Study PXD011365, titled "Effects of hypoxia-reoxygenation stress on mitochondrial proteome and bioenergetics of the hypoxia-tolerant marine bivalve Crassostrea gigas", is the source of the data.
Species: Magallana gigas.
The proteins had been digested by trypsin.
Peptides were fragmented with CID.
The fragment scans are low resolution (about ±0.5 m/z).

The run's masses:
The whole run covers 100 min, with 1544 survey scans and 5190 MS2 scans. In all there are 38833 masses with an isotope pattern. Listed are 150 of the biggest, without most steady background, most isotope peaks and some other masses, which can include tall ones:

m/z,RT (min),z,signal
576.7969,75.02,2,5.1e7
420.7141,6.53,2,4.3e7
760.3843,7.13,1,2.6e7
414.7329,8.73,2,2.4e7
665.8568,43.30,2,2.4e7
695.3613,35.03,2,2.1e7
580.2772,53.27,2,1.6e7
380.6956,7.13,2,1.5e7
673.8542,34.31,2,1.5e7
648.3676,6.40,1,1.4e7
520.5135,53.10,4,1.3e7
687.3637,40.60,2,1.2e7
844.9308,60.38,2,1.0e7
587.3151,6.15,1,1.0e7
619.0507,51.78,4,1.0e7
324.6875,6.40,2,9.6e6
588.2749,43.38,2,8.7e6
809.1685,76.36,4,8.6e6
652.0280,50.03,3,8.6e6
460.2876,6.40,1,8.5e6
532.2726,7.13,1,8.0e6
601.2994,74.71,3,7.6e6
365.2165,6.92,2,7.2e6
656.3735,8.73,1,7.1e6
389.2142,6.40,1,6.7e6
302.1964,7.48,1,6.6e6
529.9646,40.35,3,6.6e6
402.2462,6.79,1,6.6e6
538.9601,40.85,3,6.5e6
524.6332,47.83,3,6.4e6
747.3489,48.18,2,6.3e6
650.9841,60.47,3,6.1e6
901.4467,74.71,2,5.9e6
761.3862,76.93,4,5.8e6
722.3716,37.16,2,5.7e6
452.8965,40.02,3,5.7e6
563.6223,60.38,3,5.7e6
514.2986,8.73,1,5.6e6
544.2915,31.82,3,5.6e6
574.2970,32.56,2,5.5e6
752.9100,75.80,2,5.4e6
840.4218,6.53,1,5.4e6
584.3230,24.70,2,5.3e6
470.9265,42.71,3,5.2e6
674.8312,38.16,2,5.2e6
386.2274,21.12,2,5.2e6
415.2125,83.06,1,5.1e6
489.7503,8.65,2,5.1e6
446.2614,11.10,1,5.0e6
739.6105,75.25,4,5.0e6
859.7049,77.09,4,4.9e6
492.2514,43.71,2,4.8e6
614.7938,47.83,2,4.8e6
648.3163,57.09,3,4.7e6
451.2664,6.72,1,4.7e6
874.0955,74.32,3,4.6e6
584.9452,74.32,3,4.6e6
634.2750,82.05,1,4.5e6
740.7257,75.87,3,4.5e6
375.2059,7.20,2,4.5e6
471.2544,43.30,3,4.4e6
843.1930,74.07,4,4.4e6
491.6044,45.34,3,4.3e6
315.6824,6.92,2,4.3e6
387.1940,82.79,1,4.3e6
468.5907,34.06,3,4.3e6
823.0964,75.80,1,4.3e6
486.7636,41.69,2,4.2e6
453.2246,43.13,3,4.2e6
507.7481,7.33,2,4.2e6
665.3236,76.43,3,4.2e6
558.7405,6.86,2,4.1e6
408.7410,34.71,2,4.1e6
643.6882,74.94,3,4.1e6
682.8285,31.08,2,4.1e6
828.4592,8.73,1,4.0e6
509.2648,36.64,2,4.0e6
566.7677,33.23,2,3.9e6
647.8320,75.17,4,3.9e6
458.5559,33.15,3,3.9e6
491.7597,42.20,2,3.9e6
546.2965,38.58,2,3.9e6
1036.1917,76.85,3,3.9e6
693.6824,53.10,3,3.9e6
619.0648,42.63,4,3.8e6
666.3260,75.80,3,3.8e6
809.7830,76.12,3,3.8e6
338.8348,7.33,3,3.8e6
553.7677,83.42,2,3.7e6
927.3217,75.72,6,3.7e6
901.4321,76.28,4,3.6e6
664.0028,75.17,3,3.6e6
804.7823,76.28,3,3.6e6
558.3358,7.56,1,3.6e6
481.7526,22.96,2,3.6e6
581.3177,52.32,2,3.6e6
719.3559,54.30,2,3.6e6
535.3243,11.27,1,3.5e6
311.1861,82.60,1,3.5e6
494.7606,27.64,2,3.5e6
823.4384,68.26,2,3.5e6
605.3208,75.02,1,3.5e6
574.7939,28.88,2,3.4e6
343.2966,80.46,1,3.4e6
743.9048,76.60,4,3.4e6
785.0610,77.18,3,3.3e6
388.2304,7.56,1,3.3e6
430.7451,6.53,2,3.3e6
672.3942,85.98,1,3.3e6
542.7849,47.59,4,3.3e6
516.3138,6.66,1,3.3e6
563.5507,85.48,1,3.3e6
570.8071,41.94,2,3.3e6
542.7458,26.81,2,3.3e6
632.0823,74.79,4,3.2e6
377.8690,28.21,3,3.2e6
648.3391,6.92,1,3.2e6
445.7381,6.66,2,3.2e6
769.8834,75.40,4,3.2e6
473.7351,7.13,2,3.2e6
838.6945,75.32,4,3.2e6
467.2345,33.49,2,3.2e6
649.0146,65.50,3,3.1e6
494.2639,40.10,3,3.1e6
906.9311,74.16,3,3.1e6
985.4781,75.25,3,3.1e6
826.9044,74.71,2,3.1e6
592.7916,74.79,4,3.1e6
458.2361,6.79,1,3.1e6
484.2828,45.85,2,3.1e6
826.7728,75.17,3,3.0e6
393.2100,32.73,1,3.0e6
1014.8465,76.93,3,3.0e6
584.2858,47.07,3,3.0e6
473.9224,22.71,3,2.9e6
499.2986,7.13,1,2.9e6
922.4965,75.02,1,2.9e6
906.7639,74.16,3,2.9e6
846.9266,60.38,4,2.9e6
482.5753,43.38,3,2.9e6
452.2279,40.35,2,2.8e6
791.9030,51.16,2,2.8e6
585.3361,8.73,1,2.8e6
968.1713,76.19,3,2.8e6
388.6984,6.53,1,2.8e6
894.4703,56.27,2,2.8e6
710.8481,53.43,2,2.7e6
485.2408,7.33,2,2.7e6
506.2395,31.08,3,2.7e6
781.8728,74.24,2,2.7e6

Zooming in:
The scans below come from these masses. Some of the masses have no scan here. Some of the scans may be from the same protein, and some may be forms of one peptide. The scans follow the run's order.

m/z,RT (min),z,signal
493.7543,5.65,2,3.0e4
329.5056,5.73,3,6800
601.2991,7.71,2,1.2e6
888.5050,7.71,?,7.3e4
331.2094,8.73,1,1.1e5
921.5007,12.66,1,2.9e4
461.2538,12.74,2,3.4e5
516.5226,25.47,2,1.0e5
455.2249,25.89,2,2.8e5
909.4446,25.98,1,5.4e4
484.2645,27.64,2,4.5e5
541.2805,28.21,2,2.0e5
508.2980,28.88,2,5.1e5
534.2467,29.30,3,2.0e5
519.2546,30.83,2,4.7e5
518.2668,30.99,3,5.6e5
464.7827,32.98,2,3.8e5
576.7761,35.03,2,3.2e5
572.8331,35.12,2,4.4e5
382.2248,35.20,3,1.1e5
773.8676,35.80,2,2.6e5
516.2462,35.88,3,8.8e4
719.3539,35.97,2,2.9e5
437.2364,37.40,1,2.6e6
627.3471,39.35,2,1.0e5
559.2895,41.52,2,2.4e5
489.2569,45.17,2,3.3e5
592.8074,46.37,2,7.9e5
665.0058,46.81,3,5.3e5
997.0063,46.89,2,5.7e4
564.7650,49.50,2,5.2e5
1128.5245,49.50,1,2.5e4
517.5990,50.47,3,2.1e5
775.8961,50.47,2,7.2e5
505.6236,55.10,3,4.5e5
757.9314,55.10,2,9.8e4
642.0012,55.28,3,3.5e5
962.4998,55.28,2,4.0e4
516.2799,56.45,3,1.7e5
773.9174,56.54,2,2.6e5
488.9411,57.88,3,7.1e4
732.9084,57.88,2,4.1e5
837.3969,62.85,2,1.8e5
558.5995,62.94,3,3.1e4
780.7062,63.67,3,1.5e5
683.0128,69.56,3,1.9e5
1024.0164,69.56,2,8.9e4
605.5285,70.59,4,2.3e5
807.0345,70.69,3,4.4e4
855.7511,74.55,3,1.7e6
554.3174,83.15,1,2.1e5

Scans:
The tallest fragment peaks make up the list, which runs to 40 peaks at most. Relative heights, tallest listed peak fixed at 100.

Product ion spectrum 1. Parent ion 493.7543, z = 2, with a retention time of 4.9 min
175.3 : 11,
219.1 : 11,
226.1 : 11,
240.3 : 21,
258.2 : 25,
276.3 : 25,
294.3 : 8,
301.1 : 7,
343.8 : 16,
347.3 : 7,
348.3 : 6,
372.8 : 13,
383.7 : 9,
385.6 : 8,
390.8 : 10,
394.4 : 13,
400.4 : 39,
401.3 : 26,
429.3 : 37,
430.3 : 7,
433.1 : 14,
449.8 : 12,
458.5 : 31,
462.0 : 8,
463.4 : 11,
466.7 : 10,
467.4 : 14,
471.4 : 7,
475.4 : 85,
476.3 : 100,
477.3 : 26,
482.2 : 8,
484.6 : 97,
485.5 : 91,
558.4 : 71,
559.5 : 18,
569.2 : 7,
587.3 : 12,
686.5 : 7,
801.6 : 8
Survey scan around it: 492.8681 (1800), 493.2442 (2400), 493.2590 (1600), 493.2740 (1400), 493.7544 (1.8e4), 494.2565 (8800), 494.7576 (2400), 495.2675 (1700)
Annotation: 175.3 is y1 | 294.3 is b6++ | 301.1 is b3 | 343.8 is y6++ | 400.4 is y3 | 429.3 is b4 | 430.3 is b4 isotope | 458.5 is y8++ | 484.6 is precursor-H2O++ | 558.4 is y5 | 559.5 is y5 isotope | 569.2 is b6-H2O | 587.3 is b6 | 686.5 is y6 | 801.6 is y7
Candidate sequences:
#1 ANDKGTPQR: 0.99

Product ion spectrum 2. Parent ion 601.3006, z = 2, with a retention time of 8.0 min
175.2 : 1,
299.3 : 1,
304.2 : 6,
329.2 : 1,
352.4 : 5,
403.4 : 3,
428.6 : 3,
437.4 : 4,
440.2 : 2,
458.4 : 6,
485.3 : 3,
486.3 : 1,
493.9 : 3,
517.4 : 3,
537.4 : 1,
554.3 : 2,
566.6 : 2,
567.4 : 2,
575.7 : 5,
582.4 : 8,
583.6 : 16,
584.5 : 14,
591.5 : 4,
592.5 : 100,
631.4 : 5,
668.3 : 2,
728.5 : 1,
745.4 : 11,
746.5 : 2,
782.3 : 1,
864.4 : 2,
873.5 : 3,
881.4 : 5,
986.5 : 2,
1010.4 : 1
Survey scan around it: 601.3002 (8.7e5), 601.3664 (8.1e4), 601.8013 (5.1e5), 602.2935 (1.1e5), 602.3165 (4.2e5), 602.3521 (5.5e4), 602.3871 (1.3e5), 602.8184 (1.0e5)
Annotation: 175.2 is y1 | 304.2 is y2 | 329.2 is b3 | 403.4 is y3 | 437.4 is y7++ | 493.9 is y8++ | 517.4 is y4 | 554.3 is b5-NH3 | 592.5 is precursor-H2O++ | 631.4 is y5 | 668.3 is b6-NH3 | 745.4 is y6 | 746.5 is y6 isotope | 873.5 is y7 | 881.4 is b8-NH3
Candidate sequences:
#1 QSLQNNNVER: 0.99

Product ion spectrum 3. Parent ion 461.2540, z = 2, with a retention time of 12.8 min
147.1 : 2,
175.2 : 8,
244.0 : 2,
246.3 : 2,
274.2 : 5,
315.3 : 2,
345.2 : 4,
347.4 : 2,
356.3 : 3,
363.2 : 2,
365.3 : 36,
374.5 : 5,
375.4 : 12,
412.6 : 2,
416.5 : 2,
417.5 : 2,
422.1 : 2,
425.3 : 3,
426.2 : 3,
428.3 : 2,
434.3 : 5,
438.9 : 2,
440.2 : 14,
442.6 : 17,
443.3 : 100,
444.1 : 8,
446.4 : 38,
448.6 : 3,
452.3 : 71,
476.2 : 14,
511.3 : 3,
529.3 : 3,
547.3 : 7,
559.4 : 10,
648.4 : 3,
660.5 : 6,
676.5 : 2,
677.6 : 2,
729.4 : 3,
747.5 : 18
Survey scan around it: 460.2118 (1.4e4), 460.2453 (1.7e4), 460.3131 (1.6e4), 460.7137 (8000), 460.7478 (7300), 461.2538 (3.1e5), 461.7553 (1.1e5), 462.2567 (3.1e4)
Annotation: 147.1 is a2 | 175.2 is b2 or y1 | 274.2 is y2 | 345.2 is b4-H2O | 363.2 is b4 | 365.3 is y7-H2O++ | 375.4 is y3 | 428.3 is y4-H2O | 446.4 is y4 | 452.3 is precursor-H2O++ | 476.2 is b5 | 529.3 is b6-H2O | 547.3 is b6 | 559.4 is y5 | 648.4 is b7 | 660.5 is y6 | 747.5 is y7
Candidate sequences:
#1 SSSTLATVR: 0.99

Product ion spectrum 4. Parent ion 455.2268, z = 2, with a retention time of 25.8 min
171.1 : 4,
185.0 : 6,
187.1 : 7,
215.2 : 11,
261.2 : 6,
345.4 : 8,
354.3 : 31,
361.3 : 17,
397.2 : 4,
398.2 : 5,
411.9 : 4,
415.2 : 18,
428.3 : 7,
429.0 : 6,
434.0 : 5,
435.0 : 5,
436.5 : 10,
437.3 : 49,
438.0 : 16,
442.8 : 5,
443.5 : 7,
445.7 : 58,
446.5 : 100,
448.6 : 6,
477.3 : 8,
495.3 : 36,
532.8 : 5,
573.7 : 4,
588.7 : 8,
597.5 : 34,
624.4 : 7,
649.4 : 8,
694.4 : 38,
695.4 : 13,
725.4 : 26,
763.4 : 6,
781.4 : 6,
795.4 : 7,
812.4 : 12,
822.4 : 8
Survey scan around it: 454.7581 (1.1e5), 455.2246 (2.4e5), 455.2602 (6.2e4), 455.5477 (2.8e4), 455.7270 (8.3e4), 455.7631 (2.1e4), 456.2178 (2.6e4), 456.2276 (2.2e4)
Annotation: 185.0 is b2 | 261.2 is y2 | 354.3 is y6-H2O++ | 397.2 is b4-H2O | 415.2 is b4 | 446.5 is precursor-H2O++ | 477.3 is y4-H2O | 495.3 is y4 | 624.4 is y5 | 649.4 is b6 | 725.4 is y6 | 763.4 is b7 | 795.4 is y7-NH3 | 812.4 is y7
Candidate sequences:
#1 PSTEPHNK: 0.99

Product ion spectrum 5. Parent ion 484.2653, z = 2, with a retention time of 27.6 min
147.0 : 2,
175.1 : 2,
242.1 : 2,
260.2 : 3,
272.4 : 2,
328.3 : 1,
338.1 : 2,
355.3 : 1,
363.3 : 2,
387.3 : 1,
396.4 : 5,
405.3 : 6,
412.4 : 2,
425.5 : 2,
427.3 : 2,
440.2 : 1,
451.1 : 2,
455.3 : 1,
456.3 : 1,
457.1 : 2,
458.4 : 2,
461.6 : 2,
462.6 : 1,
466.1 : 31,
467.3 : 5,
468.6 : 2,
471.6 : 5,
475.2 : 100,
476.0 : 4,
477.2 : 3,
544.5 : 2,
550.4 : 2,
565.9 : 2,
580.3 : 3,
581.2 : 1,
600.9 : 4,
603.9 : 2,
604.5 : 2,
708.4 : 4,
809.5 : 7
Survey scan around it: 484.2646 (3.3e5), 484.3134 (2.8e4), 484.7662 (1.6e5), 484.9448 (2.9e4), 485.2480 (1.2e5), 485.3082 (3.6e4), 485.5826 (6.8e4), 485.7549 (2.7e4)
Annotation: 260.2 is b3 | 396.4 is y7-H2O++ | 405.3 is y7++ | 475.2 is precursor-H2O++ | 550.4 is y4 | 708.4 is y6 | 809.5 is y7
Candidate sequences:
#1 SATGTYVLR: 0.95

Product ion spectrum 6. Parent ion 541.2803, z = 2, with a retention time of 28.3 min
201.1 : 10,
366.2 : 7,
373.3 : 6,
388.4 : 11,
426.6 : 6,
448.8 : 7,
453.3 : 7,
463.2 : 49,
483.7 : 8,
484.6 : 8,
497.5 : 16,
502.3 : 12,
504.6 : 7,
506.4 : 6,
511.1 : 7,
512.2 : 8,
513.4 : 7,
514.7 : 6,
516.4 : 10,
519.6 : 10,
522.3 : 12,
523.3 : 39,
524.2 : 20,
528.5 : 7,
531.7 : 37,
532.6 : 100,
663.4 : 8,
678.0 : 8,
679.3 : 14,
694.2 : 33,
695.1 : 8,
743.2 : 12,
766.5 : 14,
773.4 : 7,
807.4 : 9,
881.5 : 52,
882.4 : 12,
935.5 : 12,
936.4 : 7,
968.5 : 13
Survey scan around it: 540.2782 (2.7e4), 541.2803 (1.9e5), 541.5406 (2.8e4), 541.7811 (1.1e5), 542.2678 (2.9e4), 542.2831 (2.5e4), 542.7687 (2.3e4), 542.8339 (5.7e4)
Annotation: 201.1 is b2 | 388.4 is y3 | 484.6 is y8++ | 516.4 is y4 | 532.6 is precursor-H2O++ | 679.3 is y5 | 694.2 is b6 | 695.1 is b6 isotope | 766.5 is y6 | 807.4 is b7 | 881.5 is y7 | 882.4 is y7 isotope | 935.5 is b8 | 936.4 is b8 isotope | 968.5 is y8
Candidate sequences:
#1 LSDSYQLQK: 0.99

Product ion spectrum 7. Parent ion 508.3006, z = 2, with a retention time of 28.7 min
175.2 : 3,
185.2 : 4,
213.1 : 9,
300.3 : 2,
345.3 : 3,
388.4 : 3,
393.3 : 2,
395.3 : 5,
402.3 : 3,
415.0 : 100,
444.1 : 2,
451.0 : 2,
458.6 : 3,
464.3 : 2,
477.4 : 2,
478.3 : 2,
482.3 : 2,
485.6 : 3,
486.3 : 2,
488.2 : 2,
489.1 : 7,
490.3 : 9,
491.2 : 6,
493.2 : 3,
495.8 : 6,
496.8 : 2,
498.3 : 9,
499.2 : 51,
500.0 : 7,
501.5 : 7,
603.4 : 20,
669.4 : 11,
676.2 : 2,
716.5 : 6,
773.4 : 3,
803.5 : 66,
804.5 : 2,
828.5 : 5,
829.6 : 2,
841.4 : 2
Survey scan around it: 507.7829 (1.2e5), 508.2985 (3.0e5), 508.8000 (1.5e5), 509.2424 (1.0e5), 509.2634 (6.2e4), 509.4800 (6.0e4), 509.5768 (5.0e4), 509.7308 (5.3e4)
Annotation: 175.2 is y1 | 185.2 is a2 | 213.1 is b2 | 300.3 is b3 | 388.4 is y3 | 395.3 is b4-H2O | 402.3 is y7++ | 482.3 is b5-H2O | 498.3 is y4-H2O | 499.2 is precursor-H2O++ | 603.4 is y5 | 716.5 is y6 | 803.5 is y7 | 804.5 is y7 isotope
Candidate sequences:
#1 IVSISQNVR: 0.99

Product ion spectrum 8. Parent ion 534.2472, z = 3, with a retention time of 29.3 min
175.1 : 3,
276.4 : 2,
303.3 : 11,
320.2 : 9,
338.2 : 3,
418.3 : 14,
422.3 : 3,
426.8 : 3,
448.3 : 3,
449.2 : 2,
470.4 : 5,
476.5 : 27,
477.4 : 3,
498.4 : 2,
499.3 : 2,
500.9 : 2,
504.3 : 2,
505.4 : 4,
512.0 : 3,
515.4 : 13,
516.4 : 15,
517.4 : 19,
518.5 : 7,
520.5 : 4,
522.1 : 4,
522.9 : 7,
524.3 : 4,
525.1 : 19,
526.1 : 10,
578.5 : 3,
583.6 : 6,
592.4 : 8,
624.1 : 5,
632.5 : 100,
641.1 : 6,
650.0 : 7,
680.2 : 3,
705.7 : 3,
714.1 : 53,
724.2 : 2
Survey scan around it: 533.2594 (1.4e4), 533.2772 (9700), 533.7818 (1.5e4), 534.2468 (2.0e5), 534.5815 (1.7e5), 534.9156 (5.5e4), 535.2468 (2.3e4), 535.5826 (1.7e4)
Annotation: 303.3 is y2 | 320.2 is b3-H2O | 338.2 is b3 | 418.3 is y3 | 476.5 is y11+++ | 517.4 is y4 | 518.5 is y4 isotope | 592.4 is b10++ | 632.5 is y10++ | 650.0 is b11++ | 714.1 is y11++ or b12++
Candidate sequences:
#1 SSYPDEKNYVDQR: 0.99

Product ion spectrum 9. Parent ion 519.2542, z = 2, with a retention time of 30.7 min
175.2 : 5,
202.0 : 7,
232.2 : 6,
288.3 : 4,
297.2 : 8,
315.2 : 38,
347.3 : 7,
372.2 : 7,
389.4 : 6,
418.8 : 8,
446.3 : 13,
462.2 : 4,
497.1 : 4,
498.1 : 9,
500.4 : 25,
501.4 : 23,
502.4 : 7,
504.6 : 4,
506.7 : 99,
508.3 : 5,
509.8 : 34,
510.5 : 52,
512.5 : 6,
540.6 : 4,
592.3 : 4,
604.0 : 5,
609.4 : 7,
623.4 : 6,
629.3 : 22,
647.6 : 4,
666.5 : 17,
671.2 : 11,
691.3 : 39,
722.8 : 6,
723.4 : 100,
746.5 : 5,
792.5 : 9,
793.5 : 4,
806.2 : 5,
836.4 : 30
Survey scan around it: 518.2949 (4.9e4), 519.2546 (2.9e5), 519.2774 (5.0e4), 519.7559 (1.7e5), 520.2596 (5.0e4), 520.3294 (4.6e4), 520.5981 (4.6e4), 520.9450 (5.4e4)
Annotation: 175.2 is y1 | 232.2 is y2 | 297.2 is b3-H2O | 315.2 is b3 | 347.3 is y3 | 372.2 is b4 | 418.8 is y8++ | 446.3 is y4 | 510.5 is precursor-H2O++ | 609.4 is y5 | 666.5 is y6 | 691.3 is b7 | 723.4 is y7 | 836.4 is y8
Candidate sequences:
#1 NSIGGYVDGR: 0.99

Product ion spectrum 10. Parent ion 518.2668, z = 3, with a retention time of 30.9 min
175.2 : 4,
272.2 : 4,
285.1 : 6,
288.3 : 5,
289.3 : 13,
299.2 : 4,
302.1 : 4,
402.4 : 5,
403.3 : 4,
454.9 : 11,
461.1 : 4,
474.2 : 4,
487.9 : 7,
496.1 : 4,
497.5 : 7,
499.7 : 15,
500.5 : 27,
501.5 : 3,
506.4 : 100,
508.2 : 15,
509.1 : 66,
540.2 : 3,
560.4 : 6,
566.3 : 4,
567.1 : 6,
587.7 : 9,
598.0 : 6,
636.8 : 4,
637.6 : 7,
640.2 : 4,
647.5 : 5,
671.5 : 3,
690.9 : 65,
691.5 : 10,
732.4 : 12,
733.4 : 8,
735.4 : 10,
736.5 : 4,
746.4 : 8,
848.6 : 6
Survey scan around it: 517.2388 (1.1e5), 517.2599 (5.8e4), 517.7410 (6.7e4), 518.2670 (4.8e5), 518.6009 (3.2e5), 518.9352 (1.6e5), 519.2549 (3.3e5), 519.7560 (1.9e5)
Annotation: none made
Candidate sequences: unidentified

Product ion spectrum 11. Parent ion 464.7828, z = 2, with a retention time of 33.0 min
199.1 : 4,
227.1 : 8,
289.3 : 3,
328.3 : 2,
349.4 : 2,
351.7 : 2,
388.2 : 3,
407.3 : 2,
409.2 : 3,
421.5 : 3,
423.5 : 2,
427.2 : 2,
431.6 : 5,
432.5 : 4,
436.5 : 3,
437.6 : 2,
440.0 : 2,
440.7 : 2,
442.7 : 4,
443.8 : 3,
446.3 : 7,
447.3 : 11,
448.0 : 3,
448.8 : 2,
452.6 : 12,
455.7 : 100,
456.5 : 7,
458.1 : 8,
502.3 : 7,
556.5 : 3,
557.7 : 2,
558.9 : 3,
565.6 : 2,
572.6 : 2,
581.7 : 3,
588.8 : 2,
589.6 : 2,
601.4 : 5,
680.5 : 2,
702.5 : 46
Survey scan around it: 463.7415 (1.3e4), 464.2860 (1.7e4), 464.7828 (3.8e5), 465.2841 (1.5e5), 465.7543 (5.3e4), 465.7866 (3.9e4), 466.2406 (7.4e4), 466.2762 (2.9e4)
Annotation: 227.1 is b2 | 289.3 is y2 | 388.2 is y3 | 409.2 is b4-H2O | 455.7 is precursor-H2O++ | 502.3 is y4 | 601.4 is y5 | 702.5 is y6
Candidate sequences:
#1 ILTVNVNR: 0.98

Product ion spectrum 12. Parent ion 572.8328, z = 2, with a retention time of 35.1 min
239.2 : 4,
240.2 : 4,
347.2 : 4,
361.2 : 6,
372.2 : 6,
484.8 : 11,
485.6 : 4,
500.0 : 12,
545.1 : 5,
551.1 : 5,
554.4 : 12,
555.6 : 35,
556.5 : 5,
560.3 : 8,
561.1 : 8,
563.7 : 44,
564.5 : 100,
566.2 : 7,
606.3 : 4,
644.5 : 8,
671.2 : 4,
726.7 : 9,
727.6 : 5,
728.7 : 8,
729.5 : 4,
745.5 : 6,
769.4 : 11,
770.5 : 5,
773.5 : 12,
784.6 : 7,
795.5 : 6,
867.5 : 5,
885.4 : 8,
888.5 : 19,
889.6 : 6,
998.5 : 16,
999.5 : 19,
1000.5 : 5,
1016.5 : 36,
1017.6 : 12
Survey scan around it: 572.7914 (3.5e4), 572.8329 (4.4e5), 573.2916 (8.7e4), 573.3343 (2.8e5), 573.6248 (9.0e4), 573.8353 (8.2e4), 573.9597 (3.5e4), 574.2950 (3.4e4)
Annotation: 239.2 is b2-H2O | 240.2 is b2-NH3 | 361.2 is y3 | 372.2 is b3 | 500.0 is b9++ or y9-H2O++ | 563.7 is precursor-H2O++ | 644.5 is y6 | 671.2 is b6 | 773.5 is y7 | 784.6 is b7 | 867.5 is b8-H2O | 885.4 is b8 | 888.5 is y8 | 889.6 is y8 isotope | 998.5 is b9 | 999.5 is y9-NH3 | 1000.5 is y9-NH3 isotope | 1016.5 is y9 | 1017.6 is y9 isotope
Candidate sequences:
#1 KQDEGLLTIK: 0.99

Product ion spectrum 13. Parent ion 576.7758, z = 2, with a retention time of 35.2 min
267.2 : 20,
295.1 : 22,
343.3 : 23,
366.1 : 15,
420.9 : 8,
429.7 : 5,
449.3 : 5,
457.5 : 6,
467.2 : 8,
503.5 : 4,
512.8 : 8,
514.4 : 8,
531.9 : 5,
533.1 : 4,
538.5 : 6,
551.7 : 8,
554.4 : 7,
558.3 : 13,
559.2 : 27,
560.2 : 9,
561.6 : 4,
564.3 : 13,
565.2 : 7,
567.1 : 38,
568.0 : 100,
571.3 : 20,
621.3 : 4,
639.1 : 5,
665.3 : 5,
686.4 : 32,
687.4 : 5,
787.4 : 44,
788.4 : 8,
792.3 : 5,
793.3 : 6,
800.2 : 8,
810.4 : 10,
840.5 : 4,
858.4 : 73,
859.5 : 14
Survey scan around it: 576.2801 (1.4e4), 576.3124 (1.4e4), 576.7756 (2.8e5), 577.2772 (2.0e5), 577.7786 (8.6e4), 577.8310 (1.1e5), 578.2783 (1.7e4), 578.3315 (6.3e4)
Annotation: 267.2 is a2 | 295.1 is b2 | 343.3 is y3 | 366.1 is b3 | 420.9 is y9-H2O++ | 429.7 is y9++ | 449.3 is b4-H2O | 467.2 is b4 | 503.5 is y10++ | 514.4 is y5 | 564.3 is b5-H2O | 568.0 is precursor-H2O++ | 571.3 is y6 | 621.3 is b6-H2O | 686.4 is y7 | 687.4 is y7 isotope | 787.4 is y8 | 788.4 is y8 isotope | 792.3 is b8-H2O | 793.3 is b8-NH3 | 810.4 is b8 | 840.5 is y9-H2O | 858.4 is y9 | 859.5 is y9 isotope
Candidate sequences:
#1 FFATDGGNPAR: 0.99

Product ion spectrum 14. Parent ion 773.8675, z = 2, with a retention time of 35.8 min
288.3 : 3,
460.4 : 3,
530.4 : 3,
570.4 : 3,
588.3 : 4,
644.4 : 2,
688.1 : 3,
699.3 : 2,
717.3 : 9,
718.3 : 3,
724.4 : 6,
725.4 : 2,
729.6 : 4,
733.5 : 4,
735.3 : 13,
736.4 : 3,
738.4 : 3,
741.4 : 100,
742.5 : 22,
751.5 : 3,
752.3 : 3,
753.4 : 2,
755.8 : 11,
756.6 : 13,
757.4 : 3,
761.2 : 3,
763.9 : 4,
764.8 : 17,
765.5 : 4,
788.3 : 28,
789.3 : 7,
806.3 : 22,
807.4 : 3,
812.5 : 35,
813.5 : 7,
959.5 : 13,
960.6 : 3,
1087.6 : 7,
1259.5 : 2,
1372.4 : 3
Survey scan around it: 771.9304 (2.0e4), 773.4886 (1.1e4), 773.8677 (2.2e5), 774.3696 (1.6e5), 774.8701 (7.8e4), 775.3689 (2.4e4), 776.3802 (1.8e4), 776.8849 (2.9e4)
Annotation: 530.4 is y4 | 588.3 is b6 | 644.4 is y5 | 688.1 is y12++ | 717.3 is b7-H2O | 724.4 is y6-NH3 | 725.4 is y6-NH3 isotope | 735.3 is b7 | 736.4 is b7 isotope | 738.4 is y13++ | 741.4 is y6 | 742.5 is y6 isotope | 764.8 is precursor-H2O++ | 788.3 is b8-H2O | 806.3 is b8 | 807.4 is b8 isotope | 812.5 is y7 | 813.5 is y7 isotope | 959.5 is y8 | 960.6 is y8 isotope | 1087.6 is y9
Candidate sequences:
#1 ATDGDQFAPNNQLR: 0.99

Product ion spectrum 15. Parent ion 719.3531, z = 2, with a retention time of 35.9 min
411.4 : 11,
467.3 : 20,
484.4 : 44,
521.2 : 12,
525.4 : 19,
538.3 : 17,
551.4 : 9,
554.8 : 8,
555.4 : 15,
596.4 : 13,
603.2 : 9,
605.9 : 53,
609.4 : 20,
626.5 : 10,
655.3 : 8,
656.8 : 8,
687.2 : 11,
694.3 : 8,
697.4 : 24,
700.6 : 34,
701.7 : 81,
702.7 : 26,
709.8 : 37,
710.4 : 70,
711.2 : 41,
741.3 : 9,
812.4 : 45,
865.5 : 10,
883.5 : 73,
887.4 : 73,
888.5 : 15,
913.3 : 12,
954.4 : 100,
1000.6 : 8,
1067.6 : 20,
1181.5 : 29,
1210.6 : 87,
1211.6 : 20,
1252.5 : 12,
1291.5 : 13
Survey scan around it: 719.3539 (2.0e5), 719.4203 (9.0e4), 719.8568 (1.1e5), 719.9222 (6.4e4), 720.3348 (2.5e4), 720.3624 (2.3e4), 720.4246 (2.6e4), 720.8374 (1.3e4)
Annotation: 411.4 is y3 | 467.3 is b5-NH3 | 484.4 is b5 | 525.4 is y4 | 538.3 is b6-NH3 | 555.4 is b6 | 596.4 is y5 | 609.4 is b7-NH3 | 626.5 is b7 | 697.4 is y6 | 710.4 is precursor-H2O++ | 741.3 is b8 | 812.4 is y7 | 865.5 is y8-H2O | 883.5 is y8 | 913.3 is b10 | 954.4 is y9 | 1067.6 is y10 | 1181.5 is y11 | 1252.5 is y12 | 1291.5 is b13
Candidate sequences:
#1 NAANLAADTANTYK: 0.99

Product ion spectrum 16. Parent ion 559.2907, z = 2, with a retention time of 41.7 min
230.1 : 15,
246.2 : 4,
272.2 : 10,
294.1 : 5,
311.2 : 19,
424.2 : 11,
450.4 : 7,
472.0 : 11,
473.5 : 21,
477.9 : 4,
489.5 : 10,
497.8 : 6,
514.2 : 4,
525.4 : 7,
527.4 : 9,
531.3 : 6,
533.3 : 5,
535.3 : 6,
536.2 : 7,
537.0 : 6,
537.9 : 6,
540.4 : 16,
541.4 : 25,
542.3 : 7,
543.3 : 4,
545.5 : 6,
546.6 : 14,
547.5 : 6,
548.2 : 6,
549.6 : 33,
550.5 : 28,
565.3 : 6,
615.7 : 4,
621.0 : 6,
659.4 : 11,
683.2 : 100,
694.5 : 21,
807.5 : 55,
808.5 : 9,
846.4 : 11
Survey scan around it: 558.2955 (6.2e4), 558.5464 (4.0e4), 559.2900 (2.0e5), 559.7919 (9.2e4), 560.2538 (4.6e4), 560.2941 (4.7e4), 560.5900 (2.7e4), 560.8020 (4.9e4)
Annotation: 272.2 is y2 | 311.2 is b2 | 424.2 is b3 | 450.4 is y4-H2O | 477.9 is y8++ | 525.4 is a4 | 535.3 is b4-H2O | 565.3 is y5 | 694.5 is y6 | 807.5 is y7 | 808.5 is y7 isotope | 846.4 is b7
Candidate sequences:
#1 YM[Oxidation]IEPPVPR: 0.99

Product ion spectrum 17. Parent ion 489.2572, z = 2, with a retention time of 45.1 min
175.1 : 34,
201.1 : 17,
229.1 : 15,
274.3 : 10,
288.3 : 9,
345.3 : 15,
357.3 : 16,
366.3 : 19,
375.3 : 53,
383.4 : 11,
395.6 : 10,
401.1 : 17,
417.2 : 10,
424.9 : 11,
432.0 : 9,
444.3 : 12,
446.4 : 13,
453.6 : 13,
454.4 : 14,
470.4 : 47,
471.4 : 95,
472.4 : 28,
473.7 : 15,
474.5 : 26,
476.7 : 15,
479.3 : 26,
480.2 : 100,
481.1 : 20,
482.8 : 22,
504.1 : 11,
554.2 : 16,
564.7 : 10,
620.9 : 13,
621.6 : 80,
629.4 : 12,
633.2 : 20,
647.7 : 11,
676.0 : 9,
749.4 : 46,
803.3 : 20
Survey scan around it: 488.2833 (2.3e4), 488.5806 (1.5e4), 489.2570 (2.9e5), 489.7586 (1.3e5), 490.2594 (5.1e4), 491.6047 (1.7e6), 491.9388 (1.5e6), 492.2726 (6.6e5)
Annotation: 175.1 is y1 | 201.1 is a2 | 229.1 is b2 | 274.3 is y2 | 345.3 is y3 | 357.3 is b3 | 375.3 is y6++ | 432.0 is y7++ | 474.5 is y4 | 480.2 is precursor-H2O++ | 504.1 is b4 | 621.6 is y5 | 633.2 is b5 | 749.4 is y6 | 803.3 is b7
Candidate sequences:
#1 DLQFEAVR: 0.99

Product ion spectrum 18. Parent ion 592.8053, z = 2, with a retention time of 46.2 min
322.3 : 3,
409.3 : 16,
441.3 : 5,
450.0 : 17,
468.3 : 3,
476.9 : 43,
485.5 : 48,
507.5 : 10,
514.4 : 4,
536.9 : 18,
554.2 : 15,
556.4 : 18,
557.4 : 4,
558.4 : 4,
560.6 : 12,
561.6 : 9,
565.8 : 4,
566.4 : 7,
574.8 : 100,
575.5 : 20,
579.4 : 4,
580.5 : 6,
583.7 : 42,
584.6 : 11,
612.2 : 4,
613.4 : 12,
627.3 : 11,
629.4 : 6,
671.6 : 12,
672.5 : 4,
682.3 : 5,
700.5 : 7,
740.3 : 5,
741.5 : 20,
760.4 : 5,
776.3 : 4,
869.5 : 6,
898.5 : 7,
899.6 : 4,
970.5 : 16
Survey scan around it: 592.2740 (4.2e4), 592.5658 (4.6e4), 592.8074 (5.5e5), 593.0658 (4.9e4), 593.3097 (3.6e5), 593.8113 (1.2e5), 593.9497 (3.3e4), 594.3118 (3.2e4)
Annotation: 322.3 is y2 | 409.3 is y3 | 476.9 is y8-H2O++ | 485.5 is y8++ | 556.4 is y4 | 557.4 is y4 isotope | 558.4 is b5 | 583.7 is precursor-H2O++ | 627.3 is y5 | 629.4 is b6 | 741.5 is y6 | 776.3 is b7 | 869.5 is y7 | 970.5 is y8
Candidate sequences:
#1 LTTQNAFSFR: 0.99

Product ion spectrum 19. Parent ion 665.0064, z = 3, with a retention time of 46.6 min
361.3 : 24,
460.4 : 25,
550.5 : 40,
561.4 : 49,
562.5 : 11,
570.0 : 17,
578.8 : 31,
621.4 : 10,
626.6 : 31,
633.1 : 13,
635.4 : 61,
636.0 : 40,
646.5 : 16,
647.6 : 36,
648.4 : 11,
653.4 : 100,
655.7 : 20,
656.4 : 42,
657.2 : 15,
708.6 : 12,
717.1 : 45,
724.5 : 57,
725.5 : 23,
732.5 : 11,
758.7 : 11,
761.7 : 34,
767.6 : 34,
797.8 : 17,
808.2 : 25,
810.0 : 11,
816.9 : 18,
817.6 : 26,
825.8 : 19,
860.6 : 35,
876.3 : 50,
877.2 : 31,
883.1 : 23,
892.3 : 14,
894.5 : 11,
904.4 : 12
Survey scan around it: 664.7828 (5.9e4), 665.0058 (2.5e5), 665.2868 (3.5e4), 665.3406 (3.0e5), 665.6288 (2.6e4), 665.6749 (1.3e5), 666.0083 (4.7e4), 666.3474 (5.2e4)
Annotation: 361.3 is y3 | 460.4 is y4 | 550.5 is b10++ | 561.4 is y5 | 562.5 is y5 isotope | 570.0 is b11-H2O++ | 578.8 is b11++ | 635.4 is b12++ | 717.1 is b13++ | 724.5 is y6 | 725.5 is y6 isotope | 767.6 is b14++ | 808.2 is b15-H2O++ | 816.9 is b15++ | 860.6 is b16++ | 894.5 is y8
Candidate sequences:
#1 RPLTDDNADTGLYTVSVR: 0.99

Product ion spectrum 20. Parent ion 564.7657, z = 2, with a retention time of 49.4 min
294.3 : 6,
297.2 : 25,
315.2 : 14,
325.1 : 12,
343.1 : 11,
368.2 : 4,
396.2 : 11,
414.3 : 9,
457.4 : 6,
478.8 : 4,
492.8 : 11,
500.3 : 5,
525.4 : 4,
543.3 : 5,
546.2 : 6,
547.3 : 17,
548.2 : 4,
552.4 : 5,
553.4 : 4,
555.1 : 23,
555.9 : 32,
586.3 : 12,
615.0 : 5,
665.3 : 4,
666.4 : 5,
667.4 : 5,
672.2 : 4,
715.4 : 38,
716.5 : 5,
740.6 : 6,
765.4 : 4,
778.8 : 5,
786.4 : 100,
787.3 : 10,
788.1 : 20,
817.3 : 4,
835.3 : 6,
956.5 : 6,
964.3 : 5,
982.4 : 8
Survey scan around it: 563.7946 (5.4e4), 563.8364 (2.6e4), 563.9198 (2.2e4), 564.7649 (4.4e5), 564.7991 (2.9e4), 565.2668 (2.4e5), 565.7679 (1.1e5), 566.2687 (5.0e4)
Annotation: 294.3 is y2 | 315.2 is a4 | 325.1 is b4-H2O | 343.1 is b4 | 396.2 is b5-H2O | 414.3 is b5 | 457.4 is y3 | 478.8 is y8++ | 525.4 is b6-H2O | 543.3 is b6 | 555.9 is precursor-H2O++ | 586.3 is y4 | 672.2 is b7 | 715.4 is y5 | 716.5 is y5 isotope | 786.4 is y6 | 787.3 is y6 isotope | 817.3 is b8-H2O | 835.3 is b8 | 956.5 is y8 | 964.3 is b9-H2O | 982.4 is b9
Candidate sequences:
#1 GDGLAEEYFK: 0.99

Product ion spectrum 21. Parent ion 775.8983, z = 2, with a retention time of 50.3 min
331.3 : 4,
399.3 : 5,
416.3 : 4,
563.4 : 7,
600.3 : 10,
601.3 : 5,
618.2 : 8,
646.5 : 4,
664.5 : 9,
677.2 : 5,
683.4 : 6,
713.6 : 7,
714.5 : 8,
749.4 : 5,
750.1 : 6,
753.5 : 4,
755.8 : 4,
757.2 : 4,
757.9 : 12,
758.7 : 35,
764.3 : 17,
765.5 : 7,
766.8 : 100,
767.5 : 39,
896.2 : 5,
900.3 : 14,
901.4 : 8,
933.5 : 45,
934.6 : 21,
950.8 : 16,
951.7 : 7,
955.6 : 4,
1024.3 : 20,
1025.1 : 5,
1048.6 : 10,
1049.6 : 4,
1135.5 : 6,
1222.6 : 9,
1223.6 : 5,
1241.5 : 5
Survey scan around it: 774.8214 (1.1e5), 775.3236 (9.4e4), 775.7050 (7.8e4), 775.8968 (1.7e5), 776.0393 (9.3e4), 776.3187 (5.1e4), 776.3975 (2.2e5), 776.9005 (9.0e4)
Annotation: 563.4 is y4 | 600.3 is b6-H2O | 618.2 is b6 | 646.5 is y5-H2O | 664.5 is y5 | 766.8 is precursor-H2O++ | 933.5 is y8 | 934.6 is y8 isotope | 1048.6 is y9 | 1049.6 is y9 isotope | 1222.6 is y11 | 1223.6 is y11 isotope
Candidate sequences:
#1 QSISSDPATTFQLR: 0.99

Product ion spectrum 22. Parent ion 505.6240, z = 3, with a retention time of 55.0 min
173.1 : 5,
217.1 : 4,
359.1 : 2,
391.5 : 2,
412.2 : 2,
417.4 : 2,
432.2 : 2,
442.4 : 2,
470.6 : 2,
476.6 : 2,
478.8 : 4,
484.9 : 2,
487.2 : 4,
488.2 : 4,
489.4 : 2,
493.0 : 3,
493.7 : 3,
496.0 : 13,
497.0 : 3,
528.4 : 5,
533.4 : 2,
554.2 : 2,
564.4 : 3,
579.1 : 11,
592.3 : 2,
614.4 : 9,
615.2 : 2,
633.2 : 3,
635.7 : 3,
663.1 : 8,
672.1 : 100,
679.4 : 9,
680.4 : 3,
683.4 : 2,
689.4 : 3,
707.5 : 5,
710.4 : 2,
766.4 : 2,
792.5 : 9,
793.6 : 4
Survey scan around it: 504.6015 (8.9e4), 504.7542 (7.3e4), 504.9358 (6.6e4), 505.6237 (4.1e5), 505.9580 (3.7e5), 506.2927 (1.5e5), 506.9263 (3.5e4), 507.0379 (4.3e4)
Annotation: 173.1 is b2 | 478.8 is y8++ | 493.0 is b10++ | 528.4 is y9++ | 579.1 is y10++ | 614.4 is y11++ | 663.1 is y12-H2O++ | 672.1 is y12++ | 707.5 is y13++
Candidate sequences:
#1 TADATVIVNVIKDR: 0.99

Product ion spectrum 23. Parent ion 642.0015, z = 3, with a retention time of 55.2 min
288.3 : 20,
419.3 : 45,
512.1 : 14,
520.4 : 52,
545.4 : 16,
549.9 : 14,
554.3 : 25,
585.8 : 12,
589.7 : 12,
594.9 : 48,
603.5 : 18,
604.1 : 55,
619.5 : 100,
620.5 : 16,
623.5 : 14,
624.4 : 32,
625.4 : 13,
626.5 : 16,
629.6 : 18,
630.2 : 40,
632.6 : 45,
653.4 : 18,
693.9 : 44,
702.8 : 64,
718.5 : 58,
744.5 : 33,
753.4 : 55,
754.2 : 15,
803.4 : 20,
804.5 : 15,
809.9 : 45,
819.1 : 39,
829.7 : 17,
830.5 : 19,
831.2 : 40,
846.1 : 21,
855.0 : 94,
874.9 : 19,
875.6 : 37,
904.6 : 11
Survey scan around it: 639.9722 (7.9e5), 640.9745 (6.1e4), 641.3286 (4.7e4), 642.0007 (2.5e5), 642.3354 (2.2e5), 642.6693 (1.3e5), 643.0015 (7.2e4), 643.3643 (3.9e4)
Annotation: 288.3 is y2 | 419.3 is y3 | 520.4 is y4 | 545.4 is b10-H2O++ | 554.3 is b10++ | 604.1 is b11++ or y16+++ | 619.5 is y5 | 620.5 is y5 isotope | 653.4 is b12++ | 702.8 is b13++ | 718.5 is y6 | 753.4 is b14++ | 819.1 is b15++ | 846.1 is y15-H2O++ | 855.0 is y15++ | 875.6 is b16++
Candidate sequences:
#1 NTPSKYAETDVVVTMLR: 0.99

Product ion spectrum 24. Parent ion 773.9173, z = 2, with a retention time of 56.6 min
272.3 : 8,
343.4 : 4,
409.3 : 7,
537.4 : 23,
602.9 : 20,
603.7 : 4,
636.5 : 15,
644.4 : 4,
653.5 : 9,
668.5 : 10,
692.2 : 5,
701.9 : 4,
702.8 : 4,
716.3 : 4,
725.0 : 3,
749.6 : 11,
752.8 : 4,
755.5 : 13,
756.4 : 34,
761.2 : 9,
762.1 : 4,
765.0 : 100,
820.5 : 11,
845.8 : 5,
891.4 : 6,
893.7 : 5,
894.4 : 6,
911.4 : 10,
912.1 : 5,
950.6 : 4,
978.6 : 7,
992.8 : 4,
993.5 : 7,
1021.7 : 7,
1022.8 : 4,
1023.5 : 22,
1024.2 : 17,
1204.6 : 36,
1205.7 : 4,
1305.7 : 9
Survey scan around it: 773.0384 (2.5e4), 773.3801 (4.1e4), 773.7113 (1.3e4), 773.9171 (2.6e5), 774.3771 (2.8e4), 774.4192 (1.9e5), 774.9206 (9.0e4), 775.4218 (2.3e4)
Annotation: 343.4 is b3 | 409.3 is y3 | 537.4 is y4 | 602.9 is y11++ | 636.5 is y5 | 644.4 is y12-H2O++ | 653.5 is y12++ | 749.6 is y6 | 765.0 is precursor-H2O++ | 820.5 is y7 | 891.4 is y8 | 894.4 is b9-NH3 | 911.4 is b9 | 978.6 is y9 | 993.5 is b10-NH3 | 1204.6 is y11 | 1205.7 is y11 isotope | 1305.7 is y12
Candidate sequences:
#1 QLTPESAALVQSFR: 0.99

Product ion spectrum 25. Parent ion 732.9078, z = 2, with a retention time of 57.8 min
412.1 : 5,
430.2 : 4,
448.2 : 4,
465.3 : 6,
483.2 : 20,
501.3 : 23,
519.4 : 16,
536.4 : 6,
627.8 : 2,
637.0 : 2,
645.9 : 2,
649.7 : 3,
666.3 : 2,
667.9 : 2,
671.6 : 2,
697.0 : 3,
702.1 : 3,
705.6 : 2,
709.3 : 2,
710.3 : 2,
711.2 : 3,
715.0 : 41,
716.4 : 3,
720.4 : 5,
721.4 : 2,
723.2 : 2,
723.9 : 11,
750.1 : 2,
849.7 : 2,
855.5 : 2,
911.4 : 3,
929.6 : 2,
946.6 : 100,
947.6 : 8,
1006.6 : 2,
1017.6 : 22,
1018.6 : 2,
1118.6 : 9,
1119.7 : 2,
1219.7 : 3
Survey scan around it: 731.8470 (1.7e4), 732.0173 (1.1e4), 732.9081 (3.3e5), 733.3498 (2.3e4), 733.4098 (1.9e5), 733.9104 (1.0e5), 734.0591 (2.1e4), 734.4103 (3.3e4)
Annotation: 430.2 is b5-H2O | 448.2 is b5 | 501.3 is b6-H2O | 519.4 is b6 or y4-NH3 | 536.4 is y4 | 645.9 is y12++ | 723.9 is precursor-H2O++ | 911.4 is b10-H2O | 946.6 is y8 | 947.6 is y8 isotope | 1017.6 is y9 | 1018.6 is y9 isotope | 1118.6 is y10 | 1119.7 is y10 isotope | 1219.7 is y11
Candidate sequences:
#1 SSATTAPVTIFITR: 0.99

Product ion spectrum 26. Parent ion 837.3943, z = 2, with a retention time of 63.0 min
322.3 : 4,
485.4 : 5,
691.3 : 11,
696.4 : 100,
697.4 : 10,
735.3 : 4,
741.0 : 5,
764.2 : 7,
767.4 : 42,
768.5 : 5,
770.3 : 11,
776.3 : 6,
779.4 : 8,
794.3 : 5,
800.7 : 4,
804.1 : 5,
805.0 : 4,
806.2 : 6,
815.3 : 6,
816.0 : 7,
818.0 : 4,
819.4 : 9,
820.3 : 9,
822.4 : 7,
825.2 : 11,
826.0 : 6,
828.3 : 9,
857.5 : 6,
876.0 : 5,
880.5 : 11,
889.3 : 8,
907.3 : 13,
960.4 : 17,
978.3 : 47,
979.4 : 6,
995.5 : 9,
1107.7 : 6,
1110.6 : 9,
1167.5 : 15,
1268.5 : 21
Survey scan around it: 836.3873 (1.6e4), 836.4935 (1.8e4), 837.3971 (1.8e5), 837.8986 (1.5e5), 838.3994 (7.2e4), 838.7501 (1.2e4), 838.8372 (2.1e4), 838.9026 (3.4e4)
Annotation: 322.3 is y2 | 485.4 is y3 | 691.3 is y12++ | 696.4 is y5 | 697.4 is y5 isotope | 767.4 is y6 | 768.5 is y6 isotope | 776.3 is b7-H2O | 794.3 is b7 | 828.3 is precursor-H2O++ | 880.5 is y7 | 889.3 is b8-H2O | 907.3 is b8 | 960.4 is b9-H2O | 978.3 is b9 | 979.4 is b9 isotope | 995.5 is y8 | 1110.6 is y9 | 1167.5 is y10 | 1268.5 is y11
Candidate sequences:
#1 YEITGDDLAPNYFR: 0.99

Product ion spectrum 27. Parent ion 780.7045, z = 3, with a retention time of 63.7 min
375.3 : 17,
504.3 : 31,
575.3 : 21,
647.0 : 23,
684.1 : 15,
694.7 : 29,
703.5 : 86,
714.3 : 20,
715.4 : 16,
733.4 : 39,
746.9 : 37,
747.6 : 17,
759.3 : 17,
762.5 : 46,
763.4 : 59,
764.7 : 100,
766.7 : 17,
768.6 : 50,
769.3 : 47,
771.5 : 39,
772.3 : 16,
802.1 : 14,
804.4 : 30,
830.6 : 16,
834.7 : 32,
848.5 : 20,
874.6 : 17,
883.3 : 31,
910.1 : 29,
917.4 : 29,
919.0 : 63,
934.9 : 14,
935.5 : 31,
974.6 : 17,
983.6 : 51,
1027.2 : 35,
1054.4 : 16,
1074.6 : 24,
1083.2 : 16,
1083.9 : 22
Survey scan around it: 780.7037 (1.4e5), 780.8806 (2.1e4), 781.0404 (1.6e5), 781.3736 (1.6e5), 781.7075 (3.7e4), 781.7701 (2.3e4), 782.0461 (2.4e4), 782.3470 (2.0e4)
Annotation: 375.3 is y3 | 504.3 is y4 | 575.3 is y5 | 647.0 is b11++ | 703.5 is b12++ | 714.3 is b7-NH3 | 733.4 is y7 | 746.9 is b13++ | 804.4 is b14++ | 848.5 is y8 | 874.6 is b16-H2O++ | 883.3 is b16++ | 910.1 is b17-H2O++ | 917.4 is y9-H2O | 919.0 is b17++ | 935.5 is y9 | 974.6 is b18-H2O++ | 983.6 is b18++ | 1027.2 is b19++ | 1074.6 is b20-H2O++ | 1083.9 is b20++
Candidate sequences:
#1 DNDGDTLRYELLSDGTAESIR: 0.90

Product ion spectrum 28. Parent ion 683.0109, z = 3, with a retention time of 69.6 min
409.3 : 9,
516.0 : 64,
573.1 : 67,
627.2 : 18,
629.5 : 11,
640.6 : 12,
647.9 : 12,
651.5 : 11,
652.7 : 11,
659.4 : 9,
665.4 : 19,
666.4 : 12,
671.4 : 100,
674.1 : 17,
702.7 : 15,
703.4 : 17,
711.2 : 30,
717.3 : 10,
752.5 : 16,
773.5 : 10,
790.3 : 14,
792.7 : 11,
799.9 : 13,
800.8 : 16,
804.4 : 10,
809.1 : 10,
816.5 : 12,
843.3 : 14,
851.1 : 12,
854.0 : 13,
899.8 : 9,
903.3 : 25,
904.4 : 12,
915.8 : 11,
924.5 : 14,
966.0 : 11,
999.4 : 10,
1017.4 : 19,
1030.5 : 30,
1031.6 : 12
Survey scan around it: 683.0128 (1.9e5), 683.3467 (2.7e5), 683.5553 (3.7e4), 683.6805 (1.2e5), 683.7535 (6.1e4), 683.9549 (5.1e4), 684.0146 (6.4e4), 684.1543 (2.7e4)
Annotation: 516.0 is y9++ | 573.1 is y10++ | 627.2 is b5 | 629.5 is y11++ | 703.4 is y6 | 711.2 is y12++ | 790.3 is b6 | 792.7 is y13++ | 804.4 is y7 | 851.1 is b14++ | 903.3 is b7 | 904.4 is b7 isotope | 924.5 is y15++ | 999.4 is b8-H2O | 1017.4 is b8 | 1030.5 is y9 | 1031.6 is y9 isotope
Candidate sequences:
#1 AQTYYYINPETGWITVK: 0.99

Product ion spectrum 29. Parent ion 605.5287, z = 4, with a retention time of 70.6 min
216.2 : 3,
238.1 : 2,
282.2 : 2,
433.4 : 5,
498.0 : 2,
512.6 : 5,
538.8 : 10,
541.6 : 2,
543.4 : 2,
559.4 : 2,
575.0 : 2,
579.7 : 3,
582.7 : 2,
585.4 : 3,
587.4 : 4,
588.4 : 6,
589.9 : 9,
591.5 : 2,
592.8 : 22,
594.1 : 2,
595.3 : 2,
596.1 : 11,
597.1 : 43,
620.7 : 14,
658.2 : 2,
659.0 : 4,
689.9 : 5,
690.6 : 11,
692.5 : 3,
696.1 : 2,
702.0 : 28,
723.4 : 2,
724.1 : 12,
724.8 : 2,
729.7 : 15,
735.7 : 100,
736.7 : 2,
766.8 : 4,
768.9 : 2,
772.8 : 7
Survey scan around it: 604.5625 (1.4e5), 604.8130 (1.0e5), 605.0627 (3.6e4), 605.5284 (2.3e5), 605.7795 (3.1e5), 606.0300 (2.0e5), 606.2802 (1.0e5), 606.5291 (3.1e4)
Annotation: 216.2 is b2 | 433.4 is y6++ | 620.7 is y14+++ | 692.5 is y10++ | 702.0 is y16+++ | 729.7 is y17-H2O+++ or y17-NH3+++ | 735.7 is y17+++
Candidate sequences:
#1 SQTEDIAYKEMEEFWDKNR: 0.99

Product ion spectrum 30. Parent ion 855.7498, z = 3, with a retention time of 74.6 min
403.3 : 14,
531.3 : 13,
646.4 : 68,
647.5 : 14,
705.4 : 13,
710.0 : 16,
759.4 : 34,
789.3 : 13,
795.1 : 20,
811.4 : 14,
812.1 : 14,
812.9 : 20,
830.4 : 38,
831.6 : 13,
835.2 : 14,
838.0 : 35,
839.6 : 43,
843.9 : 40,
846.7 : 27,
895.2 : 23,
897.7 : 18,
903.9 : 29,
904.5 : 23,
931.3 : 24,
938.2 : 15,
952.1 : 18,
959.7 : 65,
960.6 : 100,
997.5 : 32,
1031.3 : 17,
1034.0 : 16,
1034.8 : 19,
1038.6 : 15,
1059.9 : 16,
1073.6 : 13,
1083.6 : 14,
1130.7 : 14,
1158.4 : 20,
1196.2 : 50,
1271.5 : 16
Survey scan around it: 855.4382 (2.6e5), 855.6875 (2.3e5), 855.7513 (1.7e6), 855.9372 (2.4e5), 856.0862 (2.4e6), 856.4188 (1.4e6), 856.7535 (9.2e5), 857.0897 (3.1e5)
Annotation: 403.3 is y3 | 531.3 is y4 | 646.4 is y5 | 647.5 is y5 isotope | 705.4 is b7 | 710.0 is b14++ | 759.4 is y6 | 795.1 is b16-H2O++ | 830.4 is y7 | 831.6 is y7 isotope | 895.2 is b18-H2O++ | 903.9 is b18++ | 931.3 is y17++ | 959.7 is y8 | 960.6 is b19++ | 1038.6 is y19++ | 1130.7 is b22-H2O++ or y10-NH3 | 1158.4 is b12 | 1196.2 is b23++ | 1271.5 is b13
Candidate sequences:
#1 SATTENTPDGAIIFSTEAIDQDLR: 0.90

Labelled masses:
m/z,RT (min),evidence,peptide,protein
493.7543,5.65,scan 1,ANDKGTPQR,Protocadherin Fat 4 (K1QB61)
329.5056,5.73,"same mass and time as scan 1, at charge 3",ANDKGTPQR,Protocadherin Fat 4 (K1QB61)
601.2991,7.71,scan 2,QSLQNNNVER,Protocadherin Fat 4 (K1QB61)
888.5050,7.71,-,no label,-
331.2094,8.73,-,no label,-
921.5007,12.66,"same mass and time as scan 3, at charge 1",SSSTLATVR,Protocadherin Fat 4 (K1QB61)
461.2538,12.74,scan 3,SSSTLATVR,Protocadherin Fat 4 (K1QB61)
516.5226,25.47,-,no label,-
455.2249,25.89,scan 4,PSTEPHNK,EGF-like domain-containing protein (A0A8W8MS51)
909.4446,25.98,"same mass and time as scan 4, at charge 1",PSTEPHNK,EGF-like domain-containing protein (A0A8W8MS51)
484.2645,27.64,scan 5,SATGTYVLR,Protocadherin Fat 4 (K1QB61)
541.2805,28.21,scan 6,LSDSYQLQK,"Spectrin beta chain, brain 4 (A0A8W8I7X5)"
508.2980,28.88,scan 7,IVSISQNVR,EGF-like domain-containing protein (A0A8W8MS51)
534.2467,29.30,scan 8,SSYPDEKNYVDQR,"Spectrin beta chain, brain 4 (A0A8W8I7X5)"
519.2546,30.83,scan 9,NSIGGYVDGR,EGF-like domain-containing protein (A0A8W8MS51)
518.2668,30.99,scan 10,no label,-
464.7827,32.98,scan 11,ILTVNVNR,Protocadherin Fat 4 (K1QB61)
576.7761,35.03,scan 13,FFATDGGNPAR,Protocadherin Fat 4 (K1QB61)
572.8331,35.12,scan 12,KQDEGLLTIK,Protocadherin Fat 4 (K1QB61)
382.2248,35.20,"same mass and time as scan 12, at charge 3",KQDEGLLTIK,Protocadherin Fat 4 (K1QB61)
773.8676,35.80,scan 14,ATDGDQFAPNNQLR,Protocadherin Fat 4 (K1QB61)
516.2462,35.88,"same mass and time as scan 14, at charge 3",ATDGDQFAPNNQLR,Protocadherin Fat 4 (K1QB61)
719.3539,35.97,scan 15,NAANLAADTANTYK,Protocadherin Fat 4 (K1QB61)
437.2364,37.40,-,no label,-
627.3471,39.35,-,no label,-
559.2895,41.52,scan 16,YM[Oxidation]IEPPVPR,Protocadherin Fat 4 (K1QB61)
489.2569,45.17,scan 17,DLQFEAVR,Protocadherin Fat 4 (K1QB61)
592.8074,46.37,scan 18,LTTQNAFSFR,a variant or close relative of Protocadherin Fat 4 (K1QB61)
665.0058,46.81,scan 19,RPLTDDNADTGLYTVSVR,Protocadherin Fat 4 (K1QB61)
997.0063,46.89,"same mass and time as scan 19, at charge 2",RPLTDDNADTGLYTVSVR,Protocadherin Fat 4 (K1QB61)
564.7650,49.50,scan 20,GDGLAEEYFK,Protocadherin Fat 4 (K1QB61)
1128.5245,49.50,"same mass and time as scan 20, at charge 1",GDGLAEEYFK,Protocadherin Fat 4 (K1QB61)
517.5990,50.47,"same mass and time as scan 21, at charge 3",QSISSDPATTFQLR,Protocadherin Fat 4 (K1QB61)
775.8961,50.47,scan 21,QSISSDPATTFQLR,Protocadherin Fat 4 (K1QB61)
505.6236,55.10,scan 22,TADATVIVNVIKDR,Protocadherin Fat 4 (K1QB61)
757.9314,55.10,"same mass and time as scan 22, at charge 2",TADATVIVNVIKDR,Protocadherin Fat 4 (K1QB61)
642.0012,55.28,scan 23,NTPSKYAETDVVVTMLR,Protocadherin Fat 4 (K1QB61)
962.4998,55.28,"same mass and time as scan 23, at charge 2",NTPSKYAETDVVVTMLR,Protocadherin Fat 4 (K1QB61)
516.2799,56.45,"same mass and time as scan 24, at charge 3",QLTPESAALVQSFR,EGF-like domain-containing protein (A0A8W8MS51)
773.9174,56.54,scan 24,QLTPESAALVQSFR,EGF-like domain-containing protein (A0A8W8MS51)
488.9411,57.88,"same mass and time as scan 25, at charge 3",SSATTAPVTIFITR,Protocadherin Fat 4 (K1QB61)
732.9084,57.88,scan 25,SSATTAPVTIFITR,Protocadherin Fat 4 (K1QB61)
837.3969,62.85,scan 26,YEITGDDLAPNYFR,Protocadherin Fat 4 (K1QB61)
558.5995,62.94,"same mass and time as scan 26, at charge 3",YEITGDDLAPNYFR,Protocadherin Fat 4 (K1QB61)
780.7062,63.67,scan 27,DNDGDTLRYELLSDGTAESIR,Protocadherin Fat 4 (K1QB61)
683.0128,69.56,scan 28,AQTYYYINPETGWITVK,Protocadherin Fat 4 (K1QB61)
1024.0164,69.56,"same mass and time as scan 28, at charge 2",AQTYYYINPETGWITVK,Protocadherin Fat 4 (K1QB61)
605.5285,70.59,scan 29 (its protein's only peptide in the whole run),SQTEDIAYKEMEEFWDKNR,"Succinate dehydrogenase cytochrome b560 subunit, mitochondrial (A0A8W8LDZ1) (rests on one peptide)"
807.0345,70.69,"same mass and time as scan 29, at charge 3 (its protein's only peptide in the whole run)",SQTEDIAYKEMEEFWDKNR,"Succinate dehydrogenase cytochrome b560 subunit, mitochondrial (A0A8W8LDZ1) (rests on one peptide)"
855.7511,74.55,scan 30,SATTENTPDGAIIFSTEAIDQDLR,Protocadherin Fat 4 (K1QB61)
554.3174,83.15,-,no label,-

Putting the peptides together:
- Scans 1, 2, 3, 5, 11, 12, 13, 14, 15, 16, 17, 18, 19, 20, 21, 22, 23, 25, 26, 27, 28 and 30: 22 peptides of Protocadherin Fat 4 (CGI_10011029, K1QB61, Magallana gigas) or of its close relatives.
- Scans 4, 7, 9 and 24: 4 peptides of EGF-like domain-containing protein (A0A8W8MS51, Magallana gigas). These scans cover residues 57-70, 189-198, 1109-1117 and 1166-1173 of its 1472 residues.
- Scans 6 and 8: 2 peptides of Spectrin beta chain, brain 4 (A0A8W8I7X5, Magallana gigas). These scans cover residues 1143-1155 and 2556-2564 of its 4128 residues.